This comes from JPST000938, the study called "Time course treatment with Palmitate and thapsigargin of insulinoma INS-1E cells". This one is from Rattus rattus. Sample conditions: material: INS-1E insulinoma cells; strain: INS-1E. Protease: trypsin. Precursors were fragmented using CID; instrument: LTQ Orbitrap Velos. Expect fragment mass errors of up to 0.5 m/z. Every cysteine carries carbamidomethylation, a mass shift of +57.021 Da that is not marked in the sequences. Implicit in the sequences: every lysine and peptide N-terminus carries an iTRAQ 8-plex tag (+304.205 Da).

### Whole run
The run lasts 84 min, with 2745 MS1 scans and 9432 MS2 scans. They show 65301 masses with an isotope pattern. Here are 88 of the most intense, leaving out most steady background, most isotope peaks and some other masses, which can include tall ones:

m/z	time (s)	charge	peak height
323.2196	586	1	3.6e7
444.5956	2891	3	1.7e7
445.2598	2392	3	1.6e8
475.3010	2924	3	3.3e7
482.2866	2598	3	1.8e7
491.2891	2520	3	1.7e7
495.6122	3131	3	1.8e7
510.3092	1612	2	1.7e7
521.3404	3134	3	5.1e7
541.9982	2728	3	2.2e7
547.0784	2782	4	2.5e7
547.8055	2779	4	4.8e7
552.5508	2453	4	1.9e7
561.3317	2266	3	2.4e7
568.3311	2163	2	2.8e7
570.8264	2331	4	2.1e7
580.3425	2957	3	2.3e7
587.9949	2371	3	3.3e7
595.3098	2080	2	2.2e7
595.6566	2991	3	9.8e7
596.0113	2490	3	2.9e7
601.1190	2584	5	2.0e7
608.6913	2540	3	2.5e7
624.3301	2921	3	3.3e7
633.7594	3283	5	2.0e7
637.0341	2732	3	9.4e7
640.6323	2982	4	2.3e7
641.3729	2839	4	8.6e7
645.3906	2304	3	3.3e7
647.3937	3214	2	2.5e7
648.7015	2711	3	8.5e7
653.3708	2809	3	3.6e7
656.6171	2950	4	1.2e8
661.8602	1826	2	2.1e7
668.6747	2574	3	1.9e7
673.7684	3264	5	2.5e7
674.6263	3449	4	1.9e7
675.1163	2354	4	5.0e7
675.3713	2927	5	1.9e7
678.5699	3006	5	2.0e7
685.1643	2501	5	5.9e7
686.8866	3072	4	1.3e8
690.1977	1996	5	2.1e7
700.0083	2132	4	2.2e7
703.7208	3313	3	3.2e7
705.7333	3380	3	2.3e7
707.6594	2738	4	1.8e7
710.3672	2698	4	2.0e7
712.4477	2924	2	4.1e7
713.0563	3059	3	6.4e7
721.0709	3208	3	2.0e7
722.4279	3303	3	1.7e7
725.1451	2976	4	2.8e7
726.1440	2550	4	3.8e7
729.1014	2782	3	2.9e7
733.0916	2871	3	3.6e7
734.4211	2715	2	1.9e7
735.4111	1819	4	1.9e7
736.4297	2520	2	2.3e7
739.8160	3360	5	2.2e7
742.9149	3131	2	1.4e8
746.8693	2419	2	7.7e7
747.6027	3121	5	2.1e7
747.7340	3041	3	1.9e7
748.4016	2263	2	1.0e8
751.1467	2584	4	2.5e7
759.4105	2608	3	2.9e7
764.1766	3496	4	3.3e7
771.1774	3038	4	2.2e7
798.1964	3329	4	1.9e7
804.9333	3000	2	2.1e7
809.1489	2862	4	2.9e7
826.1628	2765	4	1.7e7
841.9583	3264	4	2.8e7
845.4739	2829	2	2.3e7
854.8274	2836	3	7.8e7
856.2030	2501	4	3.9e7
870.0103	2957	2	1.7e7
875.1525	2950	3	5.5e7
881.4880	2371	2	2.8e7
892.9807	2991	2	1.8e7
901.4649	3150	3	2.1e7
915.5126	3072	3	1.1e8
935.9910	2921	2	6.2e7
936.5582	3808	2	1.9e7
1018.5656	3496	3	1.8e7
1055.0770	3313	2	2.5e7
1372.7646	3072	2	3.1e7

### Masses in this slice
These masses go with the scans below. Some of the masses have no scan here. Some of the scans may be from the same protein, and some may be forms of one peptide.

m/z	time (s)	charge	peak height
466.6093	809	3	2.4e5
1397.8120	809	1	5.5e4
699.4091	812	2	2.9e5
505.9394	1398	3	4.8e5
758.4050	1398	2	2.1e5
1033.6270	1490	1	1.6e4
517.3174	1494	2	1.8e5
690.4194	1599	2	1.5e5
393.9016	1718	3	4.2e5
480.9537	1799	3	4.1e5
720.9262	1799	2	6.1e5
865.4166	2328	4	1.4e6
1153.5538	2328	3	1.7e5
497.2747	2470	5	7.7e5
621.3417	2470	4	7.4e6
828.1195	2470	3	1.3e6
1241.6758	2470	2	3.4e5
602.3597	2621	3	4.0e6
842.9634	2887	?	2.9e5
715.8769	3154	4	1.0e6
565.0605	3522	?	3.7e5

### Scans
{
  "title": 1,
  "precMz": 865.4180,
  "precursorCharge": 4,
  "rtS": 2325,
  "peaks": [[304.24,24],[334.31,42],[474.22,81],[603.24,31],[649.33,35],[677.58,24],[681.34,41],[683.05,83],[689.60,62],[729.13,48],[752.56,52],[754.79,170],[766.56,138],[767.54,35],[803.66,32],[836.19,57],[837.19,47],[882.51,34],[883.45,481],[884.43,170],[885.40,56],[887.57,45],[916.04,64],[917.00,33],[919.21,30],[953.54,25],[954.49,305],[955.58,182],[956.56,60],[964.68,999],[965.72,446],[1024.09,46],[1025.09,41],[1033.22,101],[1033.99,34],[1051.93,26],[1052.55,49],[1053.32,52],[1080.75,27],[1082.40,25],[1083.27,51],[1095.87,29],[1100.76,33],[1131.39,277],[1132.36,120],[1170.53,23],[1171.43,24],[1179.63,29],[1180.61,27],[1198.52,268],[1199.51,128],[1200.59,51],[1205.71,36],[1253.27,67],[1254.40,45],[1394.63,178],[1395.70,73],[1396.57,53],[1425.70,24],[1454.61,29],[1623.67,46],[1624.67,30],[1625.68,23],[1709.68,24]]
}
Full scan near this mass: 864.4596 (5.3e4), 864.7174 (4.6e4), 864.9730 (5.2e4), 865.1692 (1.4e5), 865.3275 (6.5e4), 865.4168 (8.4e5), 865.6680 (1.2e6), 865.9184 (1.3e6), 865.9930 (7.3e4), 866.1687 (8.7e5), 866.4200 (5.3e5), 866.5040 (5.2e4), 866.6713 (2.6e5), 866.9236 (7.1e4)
Assignments: 304.24 (y2 +ER), 474.22 (y4 +GL), 603.24 (y5 +E), 887.57 (y12^2), 916.04 (y13^2 +G), 964.68 (y14^2 +P), 1033.22 (y15^2 +H), 1131.39 (y17^2 +PV), 754.79 (y17^3), 1253.27 (y19^2 +PF), 681.34 (b3 +SCE), 883.45 (b5 +SD), 954.49 (b6 +A), 1198.52 (b8 +PF), 1394.63 (b10 +PV), 766.56 (b11^2 +H), 1024.09 (y15-H2O^2), 683.05 (y15-H2O^3), 1170.53 (a8), 884.43 (b5 M+1), 955.58 (b6 M+1), 1199.51 (b8 M+1), 1395.70 (b10 M+1)
Proposed peptide: SCESDAPFPVHPGTSECCTKEGLER
Reliability: very likely, 90%
From: Vitamin D-binding protein (Gc, P04276, Rattus norvegicus)

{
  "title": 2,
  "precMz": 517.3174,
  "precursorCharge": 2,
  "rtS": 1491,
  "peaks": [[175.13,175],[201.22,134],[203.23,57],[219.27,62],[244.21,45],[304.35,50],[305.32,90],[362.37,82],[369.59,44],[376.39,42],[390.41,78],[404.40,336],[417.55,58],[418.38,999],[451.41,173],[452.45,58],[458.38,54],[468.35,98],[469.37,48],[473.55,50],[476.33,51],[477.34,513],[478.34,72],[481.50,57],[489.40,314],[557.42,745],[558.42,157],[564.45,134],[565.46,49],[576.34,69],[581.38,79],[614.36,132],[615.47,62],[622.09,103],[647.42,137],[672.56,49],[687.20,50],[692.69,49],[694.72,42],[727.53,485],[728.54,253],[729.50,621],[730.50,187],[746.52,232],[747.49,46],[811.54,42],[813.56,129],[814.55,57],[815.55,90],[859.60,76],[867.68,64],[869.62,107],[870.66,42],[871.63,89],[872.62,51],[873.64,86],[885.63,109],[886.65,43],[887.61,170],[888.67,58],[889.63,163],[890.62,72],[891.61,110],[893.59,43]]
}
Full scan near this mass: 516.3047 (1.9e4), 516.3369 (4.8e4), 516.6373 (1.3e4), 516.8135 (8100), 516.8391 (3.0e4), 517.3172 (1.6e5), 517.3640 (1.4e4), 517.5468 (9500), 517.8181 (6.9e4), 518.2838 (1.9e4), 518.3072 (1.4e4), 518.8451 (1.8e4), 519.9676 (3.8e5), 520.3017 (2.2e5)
Assignments: 175.13 (y1 +R), 458.38 (y4 +AVI), 557.42 (y5 +V), 672.56 (y6 +D), 362.37 (b1 +G), 477.34 (b2 +D), 576.34 (b3 +V), 647.42 (b4 +A), 746.52 (b5 +V), 859.60 (b6 +I), 478.34 (b2 M+1), 747.49 (b5 M+1)
Proposed peptide: GDVAVIR
Reliability: near certain, 99%
From: Trifunctional enzyme subunit alpha, mitochondrial (Hadha, Q64428, Rattus norvegicus)

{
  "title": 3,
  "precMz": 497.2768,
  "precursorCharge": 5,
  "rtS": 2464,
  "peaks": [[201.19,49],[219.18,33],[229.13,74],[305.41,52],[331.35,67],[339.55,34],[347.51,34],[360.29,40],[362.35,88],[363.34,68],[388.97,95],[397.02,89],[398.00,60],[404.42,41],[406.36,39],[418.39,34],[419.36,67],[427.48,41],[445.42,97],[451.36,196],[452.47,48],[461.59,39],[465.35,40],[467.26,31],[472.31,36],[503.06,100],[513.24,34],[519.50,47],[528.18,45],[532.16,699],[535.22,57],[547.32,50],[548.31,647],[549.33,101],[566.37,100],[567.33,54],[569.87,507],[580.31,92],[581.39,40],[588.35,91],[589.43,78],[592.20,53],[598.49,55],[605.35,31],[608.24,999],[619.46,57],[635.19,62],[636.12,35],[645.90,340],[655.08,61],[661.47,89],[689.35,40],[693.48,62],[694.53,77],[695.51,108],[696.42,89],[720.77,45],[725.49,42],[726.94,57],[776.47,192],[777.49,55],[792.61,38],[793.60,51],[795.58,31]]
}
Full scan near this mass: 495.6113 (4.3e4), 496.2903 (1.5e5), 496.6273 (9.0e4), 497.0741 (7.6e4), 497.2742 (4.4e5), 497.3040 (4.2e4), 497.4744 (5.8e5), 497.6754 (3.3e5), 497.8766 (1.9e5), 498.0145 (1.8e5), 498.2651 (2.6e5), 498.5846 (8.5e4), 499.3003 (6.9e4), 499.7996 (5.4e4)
Assignments: 451.36 (y1 +K), 598.49 (y2 +M(ox)), 619.46 (y8^2), 503.06 (y10^3 +LR), 532.16 (y11^3 +S), 569.87 (y12^3 +I), 608.24 (y13^3 +D), 645.90 (y14^3 +L), 362.35 (b1 +G), 419.36 (b2 +G), 548.31 (b3 +E), 661.47 (b4 +L), 776.47 (b5 +D), 388.97 (b5^2), 445.42 (b6^2 +I), 580.31 (y2-H2O), 695.51 (y3-H2O), 452.47 (y1 M+1), 549.33 (b3 M+1), 777.49 (b5 M+1)
Proposed peptide: GGELDISLRPDGRVDM(ox)K
Reliability: near certain, 99%
From: Phenazine biosynthesis-like domain-containing protein (Pbld, Q68G31, Rattus norvegicus)

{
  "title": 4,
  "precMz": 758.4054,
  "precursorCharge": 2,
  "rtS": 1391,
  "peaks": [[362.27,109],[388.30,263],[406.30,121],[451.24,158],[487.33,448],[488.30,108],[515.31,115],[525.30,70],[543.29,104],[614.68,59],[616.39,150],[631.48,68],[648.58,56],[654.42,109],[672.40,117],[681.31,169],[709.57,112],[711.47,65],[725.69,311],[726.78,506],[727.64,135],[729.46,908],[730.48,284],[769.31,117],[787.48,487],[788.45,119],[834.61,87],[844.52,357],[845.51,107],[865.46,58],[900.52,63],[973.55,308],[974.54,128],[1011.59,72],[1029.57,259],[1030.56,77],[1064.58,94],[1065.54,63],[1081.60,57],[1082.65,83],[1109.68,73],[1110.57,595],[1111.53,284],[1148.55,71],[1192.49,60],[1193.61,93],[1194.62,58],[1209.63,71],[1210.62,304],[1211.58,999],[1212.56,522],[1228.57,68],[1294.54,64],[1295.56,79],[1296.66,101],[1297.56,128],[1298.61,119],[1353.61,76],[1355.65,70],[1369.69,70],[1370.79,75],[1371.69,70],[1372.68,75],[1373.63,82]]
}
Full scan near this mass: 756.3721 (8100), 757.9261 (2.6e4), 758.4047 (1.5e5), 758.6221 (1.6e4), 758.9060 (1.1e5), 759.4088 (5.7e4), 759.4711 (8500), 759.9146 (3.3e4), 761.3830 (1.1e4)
Assignments: 487.33 (y4), 616.39 (y5 +E), 729.46 (y6 +I), 844.52 (y7 +D), 973.55 (y8 +E), 1110.57 (y9 +H), 406.30 (b1 +T), 543.29 (b2 +H), 672.40 (b3 +E), 787.48 (b4 +D), 900.52 (b5 +I), 1029.57 (b6 +E), 1228.57 (b8 +AQ), 711.47 (y6-H2O), 525.30 (b2-H2O), 654.42 (b3-H2O), 769.31 (b4-H2O), 1011.59 (b6-H2O), 1082.65 (b7-H2O), 1210.62 (b8-H2O), 1211.58 (b8-NH3), 515.31 (a2 or b6^2), 488.30 (y4 M+1), 730.48 (y6 M+1), 788.45 (b4 M+1), 845.51 (y7 M+1), 974.54 (y8 M+1), 1030.56 (b6 M+1), 1111.53 (y9 M+1), 1212.56 (b8-NH3 M+1)
Proposed peptide: THEDIEAQIR
Reliability: near certain, 99%
From: Splicing factor 3B subunit 1 (Sf3b1, G3V7T6, Rattus norvegicus)

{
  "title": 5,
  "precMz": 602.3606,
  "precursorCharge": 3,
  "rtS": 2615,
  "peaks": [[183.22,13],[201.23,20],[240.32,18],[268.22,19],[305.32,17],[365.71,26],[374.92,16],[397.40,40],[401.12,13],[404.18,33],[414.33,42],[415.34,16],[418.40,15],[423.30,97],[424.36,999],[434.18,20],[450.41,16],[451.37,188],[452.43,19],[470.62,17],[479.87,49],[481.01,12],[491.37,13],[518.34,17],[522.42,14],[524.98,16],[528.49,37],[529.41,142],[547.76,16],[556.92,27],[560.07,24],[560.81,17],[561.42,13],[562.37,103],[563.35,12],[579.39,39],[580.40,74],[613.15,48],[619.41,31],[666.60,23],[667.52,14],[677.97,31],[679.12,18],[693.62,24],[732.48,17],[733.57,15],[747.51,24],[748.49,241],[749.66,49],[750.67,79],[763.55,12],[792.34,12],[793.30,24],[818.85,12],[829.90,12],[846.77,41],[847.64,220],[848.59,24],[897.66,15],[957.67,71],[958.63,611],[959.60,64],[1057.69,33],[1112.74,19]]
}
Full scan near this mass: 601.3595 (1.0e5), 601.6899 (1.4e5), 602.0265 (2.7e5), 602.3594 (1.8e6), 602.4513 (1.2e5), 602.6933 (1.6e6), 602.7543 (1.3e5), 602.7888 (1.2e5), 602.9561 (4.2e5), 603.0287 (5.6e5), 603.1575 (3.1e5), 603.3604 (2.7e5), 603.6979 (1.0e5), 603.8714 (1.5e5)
Assignments: 451.37 (y1 +K), 580.40 (y2 +E), 693.62 (y3 +I), 847.64 (y5 +PG), 424.36 (y5^2), 1057.69 (y7 +PL), 529.41 (y7^2), 619.41 (b3 +VNT), 748.49 (b4 +E), 423.30 (b5^2 +P), 958.63 (b6 +L), 479.87 (b6^2), 528.49 (b7^2 +P), 556.92 (b8^2 +G), 677.97 (b10^2 +IE), 562.37 (y2-H2O), 414.33 (b5-H2O^2), 452.43 (y1 M+1), 563.35 (y2-H2O M+1), 749.66 (b4 M+1), 848.59 (y5 M+1), 959.60 (b6 M+1)
Proposed peptide: VNTEPLPGIEK
Reliability: near certain, 99%
From: Phenazine biosynthesis-like domain-containing protein (Pbld, Q68G31, Rattus norvegicus)

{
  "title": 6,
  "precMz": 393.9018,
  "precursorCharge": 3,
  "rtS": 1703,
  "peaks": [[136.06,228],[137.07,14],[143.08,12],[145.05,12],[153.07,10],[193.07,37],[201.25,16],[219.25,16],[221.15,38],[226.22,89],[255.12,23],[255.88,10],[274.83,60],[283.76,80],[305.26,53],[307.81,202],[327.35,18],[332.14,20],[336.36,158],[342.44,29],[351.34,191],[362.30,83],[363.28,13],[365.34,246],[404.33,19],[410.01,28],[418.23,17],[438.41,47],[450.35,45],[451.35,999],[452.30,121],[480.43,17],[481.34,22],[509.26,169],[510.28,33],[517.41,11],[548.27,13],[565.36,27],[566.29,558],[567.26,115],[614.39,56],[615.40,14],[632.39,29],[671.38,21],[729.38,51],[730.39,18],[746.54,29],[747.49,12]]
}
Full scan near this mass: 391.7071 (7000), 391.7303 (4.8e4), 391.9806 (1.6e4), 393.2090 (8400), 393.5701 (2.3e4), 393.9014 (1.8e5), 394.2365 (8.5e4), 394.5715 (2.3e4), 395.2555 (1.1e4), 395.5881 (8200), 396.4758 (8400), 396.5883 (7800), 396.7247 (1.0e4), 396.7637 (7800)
Assignments: none made
Proposed peptide: no peptide assigned

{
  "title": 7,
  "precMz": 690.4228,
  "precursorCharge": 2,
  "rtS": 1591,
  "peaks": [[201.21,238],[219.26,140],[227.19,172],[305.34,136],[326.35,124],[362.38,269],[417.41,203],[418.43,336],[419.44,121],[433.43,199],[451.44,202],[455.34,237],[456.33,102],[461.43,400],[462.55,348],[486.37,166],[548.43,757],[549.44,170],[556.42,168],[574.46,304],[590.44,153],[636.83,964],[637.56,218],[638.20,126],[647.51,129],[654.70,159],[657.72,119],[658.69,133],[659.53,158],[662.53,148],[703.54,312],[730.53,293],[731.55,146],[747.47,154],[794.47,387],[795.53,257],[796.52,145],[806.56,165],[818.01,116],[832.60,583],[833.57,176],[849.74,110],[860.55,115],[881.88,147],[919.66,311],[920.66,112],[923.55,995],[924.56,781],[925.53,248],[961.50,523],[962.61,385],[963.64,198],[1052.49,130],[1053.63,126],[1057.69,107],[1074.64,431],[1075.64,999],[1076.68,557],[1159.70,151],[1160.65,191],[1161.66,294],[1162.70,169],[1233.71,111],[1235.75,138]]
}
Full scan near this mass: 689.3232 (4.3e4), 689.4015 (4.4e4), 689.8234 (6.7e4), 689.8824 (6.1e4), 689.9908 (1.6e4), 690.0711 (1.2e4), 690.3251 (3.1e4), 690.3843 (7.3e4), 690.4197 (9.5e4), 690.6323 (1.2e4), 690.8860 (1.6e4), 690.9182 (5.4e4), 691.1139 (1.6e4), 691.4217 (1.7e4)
Assignments: 451.44 (y1 +K), 548.43 (y2 +P), 806.56 (y4 +EE), 919.66 (y5 +I), 362.38 (b1 +G), 461.43 (b2 +V), 574.46 (b3 +I), 703.54 (b4 +E), 832.60 (b5 +E), 659.53 (y3-H2O), 556.42 (b3-H2O), 433.43 (a2 or y1-H2O), 549.44 (y2 M+1), 833.57 (b5 M+1), 920.66 (y5 M+1)
Proposed peptide: GVIEEPK
Reliability: likely, 80%
From: BWK-1 (Gid8, A0A8I6AEK9, Rattus norvegicus), if the peptide is right

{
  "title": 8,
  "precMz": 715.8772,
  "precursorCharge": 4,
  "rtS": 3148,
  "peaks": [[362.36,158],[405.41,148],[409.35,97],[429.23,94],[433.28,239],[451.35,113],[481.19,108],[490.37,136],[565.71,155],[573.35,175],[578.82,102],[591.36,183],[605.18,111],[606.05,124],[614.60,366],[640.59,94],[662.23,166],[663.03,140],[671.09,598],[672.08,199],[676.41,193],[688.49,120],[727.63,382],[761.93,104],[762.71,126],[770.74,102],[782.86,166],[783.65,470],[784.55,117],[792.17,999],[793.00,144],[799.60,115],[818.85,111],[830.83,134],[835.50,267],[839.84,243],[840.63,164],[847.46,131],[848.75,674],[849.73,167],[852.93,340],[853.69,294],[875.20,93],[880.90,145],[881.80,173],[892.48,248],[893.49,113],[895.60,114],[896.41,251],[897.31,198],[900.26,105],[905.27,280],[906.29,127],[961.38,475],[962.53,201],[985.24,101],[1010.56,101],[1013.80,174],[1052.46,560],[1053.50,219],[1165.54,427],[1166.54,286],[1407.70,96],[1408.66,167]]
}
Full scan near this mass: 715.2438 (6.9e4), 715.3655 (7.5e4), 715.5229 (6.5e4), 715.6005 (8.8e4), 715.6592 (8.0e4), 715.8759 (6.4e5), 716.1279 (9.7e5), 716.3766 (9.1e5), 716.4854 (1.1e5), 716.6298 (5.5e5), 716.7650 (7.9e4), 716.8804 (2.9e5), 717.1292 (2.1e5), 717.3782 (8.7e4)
Assignments: 573.35 (y4), 578.82 (y9^2), 614.60 (y10^2 +A), 671.09 (y11^2 +L), 727.63 (y12^2 +I), 792.17 (y13^2 +E), 848.75 (y14^2 +I), 905.27 (y15^2 +L), 985.24 (y16^2 +C), 1013.80 (y17^2 +G), 362.36 (b1 +G), 433.28 (b2 +A), 490.37 (b3 +G), 591.36 (b4 +T), 835.50 (b6 +DE), 892.48 (b7 +G), 1052.46 (b8 +C), 1165.54 (b9 +L), 1407.70 (b11 +IE), 852.93 (b14^2 +ILA), 893.49 (b7 M+1), 1053.50 (b8 M+1), 1166.54 (b9 M+1)
Proposed peptide: GAGTDEGCLIEILASRNPEEIRR
Reliability: near certain, 99%
From: Annexin A4 (Anxa4, P55260, Rattus norvegicus)

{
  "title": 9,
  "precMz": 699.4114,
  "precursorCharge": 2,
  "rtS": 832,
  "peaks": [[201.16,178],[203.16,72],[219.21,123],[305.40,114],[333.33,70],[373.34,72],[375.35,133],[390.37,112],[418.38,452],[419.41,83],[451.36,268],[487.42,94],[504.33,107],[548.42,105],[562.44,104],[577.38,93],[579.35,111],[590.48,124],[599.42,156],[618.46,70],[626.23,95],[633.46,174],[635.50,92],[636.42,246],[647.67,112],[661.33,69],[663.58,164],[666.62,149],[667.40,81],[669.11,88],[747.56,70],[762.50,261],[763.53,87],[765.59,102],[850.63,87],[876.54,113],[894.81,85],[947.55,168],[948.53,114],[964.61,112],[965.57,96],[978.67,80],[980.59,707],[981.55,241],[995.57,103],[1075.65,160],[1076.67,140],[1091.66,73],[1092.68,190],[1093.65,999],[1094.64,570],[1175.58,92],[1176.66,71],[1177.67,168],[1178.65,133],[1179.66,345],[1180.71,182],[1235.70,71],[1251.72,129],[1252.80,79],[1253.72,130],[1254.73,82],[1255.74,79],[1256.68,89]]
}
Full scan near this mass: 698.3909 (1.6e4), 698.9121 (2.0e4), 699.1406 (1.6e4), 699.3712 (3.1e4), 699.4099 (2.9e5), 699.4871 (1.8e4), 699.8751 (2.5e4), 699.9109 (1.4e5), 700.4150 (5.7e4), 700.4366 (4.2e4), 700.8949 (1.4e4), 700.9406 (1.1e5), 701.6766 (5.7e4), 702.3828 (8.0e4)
Assignments: 451.36 (y1 +K), 579.35 (y2 +Q), 636.42 (y3 +G), 765.59 (y4 +E), 980.59 (y6 +SQ), 418.38 (b1 +I), 633.46 (b3 +SQ), 762.50 (b4 +E), 947.55 (b6 +GQ), 562.44 (y2-NH3), 618.46 (y3-H2O), 747.56 (y4-H2O), 876.54 (y5-NH3), 487.42 (b2-H2O), 390.37 (a1), 419.41 (b1 M+1), 763.53 (b4 M+1), 948.53 (b6 M+1), 981.55 (y6 M+1)
Proposed peptide: ISQEGQK
Reliability: near certain, 99%
From: Trifunctional enzyme subunit alpha, mitochondrial (Hadha, Q64428, Rattus norvegicus)

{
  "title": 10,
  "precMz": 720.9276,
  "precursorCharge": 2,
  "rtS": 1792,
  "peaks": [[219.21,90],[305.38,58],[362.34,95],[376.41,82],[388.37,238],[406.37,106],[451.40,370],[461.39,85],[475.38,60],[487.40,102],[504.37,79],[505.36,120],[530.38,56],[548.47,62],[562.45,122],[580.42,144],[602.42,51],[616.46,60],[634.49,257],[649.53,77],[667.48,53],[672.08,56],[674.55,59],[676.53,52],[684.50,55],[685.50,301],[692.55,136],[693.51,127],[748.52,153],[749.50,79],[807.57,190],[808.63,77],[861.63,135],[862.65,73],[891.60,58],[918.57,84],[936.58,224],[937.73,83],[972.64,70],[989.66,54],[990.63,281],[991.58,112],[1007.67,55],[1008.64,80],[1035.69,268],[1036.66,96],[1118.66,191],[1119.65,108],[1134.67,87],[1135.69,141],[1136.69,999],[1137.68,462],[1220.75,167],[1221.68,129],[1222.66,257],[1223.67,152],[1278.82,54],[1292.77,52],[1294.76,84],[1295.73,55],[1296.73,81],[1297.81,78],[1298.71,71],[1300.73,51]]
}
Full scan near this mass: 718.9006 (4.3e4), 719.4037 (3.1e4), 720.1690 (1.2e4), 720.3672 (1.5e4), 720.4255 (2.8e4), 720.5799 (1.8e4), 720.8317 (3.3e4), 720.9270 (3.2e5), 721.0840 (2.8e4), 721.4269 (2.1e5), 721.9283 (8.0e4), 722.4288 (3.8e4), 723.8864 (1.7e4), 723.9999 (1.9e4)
Assignments: 451.40 (y1 +K), 580.42 (y2 +E), 693.51 (y3 +L), 807.57 (y4 +N), 936.58 (y5 +E), 1035.69 (y6 +V), 406.37 (b1 +T), 505.36 (b2 +V), 634.49 (b3 +E), 748.52 (b4 +N), 861.63 (b5 +L), 990.63 (b6 +E), 562.45 (y2-H2O), 676.53 (y3-NH3), 918.57 (y5-H2O), 487.40 (b2-H2O), 616.46 (b3-H2O), 972.64 (b6-H2O), 749.50 (b4 M+1), 808.63 (y4 M+1), 862.65 (b5 M+1), 937.73 (y5 M+1), 991.58 (b6 M+1), 1036.66 (y6 M+1)
Proposed peptide: TVENLEK
Reliability: near certain, 99%
From: Cytosolic purine 5'-nucleotidase (Nt5c2, D3ZMY7, Rattus norvegicus)

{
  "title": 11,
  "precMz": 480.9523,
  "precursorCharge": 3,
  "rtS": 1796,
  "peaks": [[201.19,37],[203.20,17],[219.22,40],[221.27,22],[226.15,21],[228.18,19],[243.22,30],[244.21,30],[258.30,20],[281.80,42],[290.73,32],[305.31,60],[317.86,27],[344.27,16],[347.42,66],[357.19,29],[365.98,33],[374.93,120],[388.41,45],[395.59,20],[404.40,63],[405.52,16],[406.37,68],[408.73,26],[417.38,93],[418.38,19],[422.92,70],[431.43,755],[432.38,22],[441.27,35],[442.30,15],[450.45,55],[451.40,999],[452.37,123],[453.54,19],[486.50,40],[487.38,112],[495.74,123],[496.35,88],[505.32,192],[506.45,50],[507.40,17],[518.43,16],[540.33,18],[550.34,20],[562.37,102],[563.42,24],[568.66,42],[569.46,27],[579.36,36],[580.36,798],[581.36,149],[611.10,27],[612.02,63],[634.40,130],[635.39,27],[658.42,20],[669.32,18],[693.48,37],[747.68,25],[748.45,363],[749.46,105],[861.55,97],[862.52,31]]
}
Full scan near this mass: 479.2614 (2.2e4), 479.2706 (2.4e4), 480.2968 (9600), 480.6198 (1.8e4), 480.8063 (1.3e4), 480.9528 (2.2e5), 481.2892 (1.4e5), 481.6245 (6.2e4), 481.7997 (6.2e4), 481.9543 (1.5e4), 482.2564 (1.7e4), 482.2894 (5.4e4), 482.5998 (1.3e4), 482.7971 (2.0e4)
Same neutral mass as scan 10, in a different charge state and at about the same time. Recurring here: that scan's b1, b2, b3, b4, b5, y1, y2 and y3.
Assignments: 451.40 (y1 +K), 226.15 (y1^2), 580.36 (y2 +E), 290.73 (y2^2), 693.48 (y3 +L), 404.40 (y4^2 +N), 406.37 (b1 +T), 505.32 (b2 +V), 634.40 (b3 +E), 748.45 (b4 +N), 374.93 (b4^2), 861.55 (b5 +L), 431.43 (b5^2), 495.74 (b6^2 +E), 562.37 (y2-H2O), 487.38 (b2-H2O), 452.37 (y1 M+1), 506.45 (b2 M+1), 581.36 (y2 M+1), 635.39 (b3 M+1), 749.46 (b4 M+1), 862.52 (b5 M+1)
Proposed peptide: TVENLEK
Reliability: near certain, 99%
From: Cytosolic purine 5'-nucleotidase (Nt5c2, D3ZMY7, Rattus norvegicus)

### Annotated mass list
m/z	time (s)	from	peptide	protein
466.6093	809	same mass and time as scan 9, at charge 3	ISQEGQK	Hadha
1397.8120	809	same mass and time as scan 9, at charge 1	ISQEGQK	Hadha
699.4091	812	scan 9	ISQEGQK	Hadha
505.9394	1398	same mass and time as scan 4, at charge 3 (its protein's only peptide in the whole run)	THEDIEAQIR	Sf3b1 (rests on one peptide)
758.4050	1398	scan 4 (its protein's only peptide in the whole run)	THEDIEAQIR	Sf3b1 (rests on one peptide)
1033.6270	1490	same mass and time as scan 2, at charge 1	GDVAVIR	Hadha
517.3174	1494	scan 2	GDVAVIR	Hadha
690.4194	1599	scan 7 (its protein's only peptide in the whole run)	GVIEEPK (uncertain)	Gid8, if the peptide is right (rests on one peptide)
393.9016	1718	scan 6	unknown	-
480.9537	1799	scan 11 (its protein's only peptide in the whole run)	TVENLEK	Nt5c2 (rests on one peptide)
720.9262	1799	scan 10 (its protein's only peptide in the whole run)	TVENLEK	Nt5c2 (rests on one peptide)
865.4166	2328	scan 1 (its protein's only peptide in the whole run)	SCESDAPFPVHPGTSECCTKEGLER	Gc (rests on one peptide)
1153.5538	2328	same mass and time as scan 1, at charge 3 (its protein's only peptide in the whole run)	SCESDAPFPVHPGTSECCTKEGLER	Gc (rests on one peptide)
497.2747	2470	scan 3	GGELDISLRPDGRVDM(ox)K	Pbld
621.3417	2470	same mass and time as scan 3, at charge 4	GGELDISLRPDGRVDM(ox)K	Pbld
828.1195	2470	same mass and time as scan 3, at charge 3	GGELDISLRPDGRVDM(ox)K	Pbld
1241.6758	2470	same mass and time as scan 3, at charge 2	GGELDISLRPDGRVDM(ox)K	Pbld
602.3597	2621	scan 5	VNTEPLPGIEK	Pbld
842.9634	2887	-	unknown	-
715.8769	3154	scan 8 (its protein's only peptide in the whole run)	GAGTDEGCLIEILASRNPEEIRR	Anxa4 (rests on one peptide)
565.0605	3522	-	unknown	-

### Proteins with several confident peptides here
- Scans 2 and 9: 2 peptides of Trifunctional enzyme subunit alpha, mitochondrial (Hadha, Q64428, Rattus norvegicus). These scans cover residues 47-53 and 119-125 of its 763 residues.
- Scans 3 and 5: 2 peptides of Phenazine biosynthesis-like domain-containing protein (Pbld, Q68G31, Rattus norvegicus). These scans cover residues 179-189 and 259-275 of its 288 residues.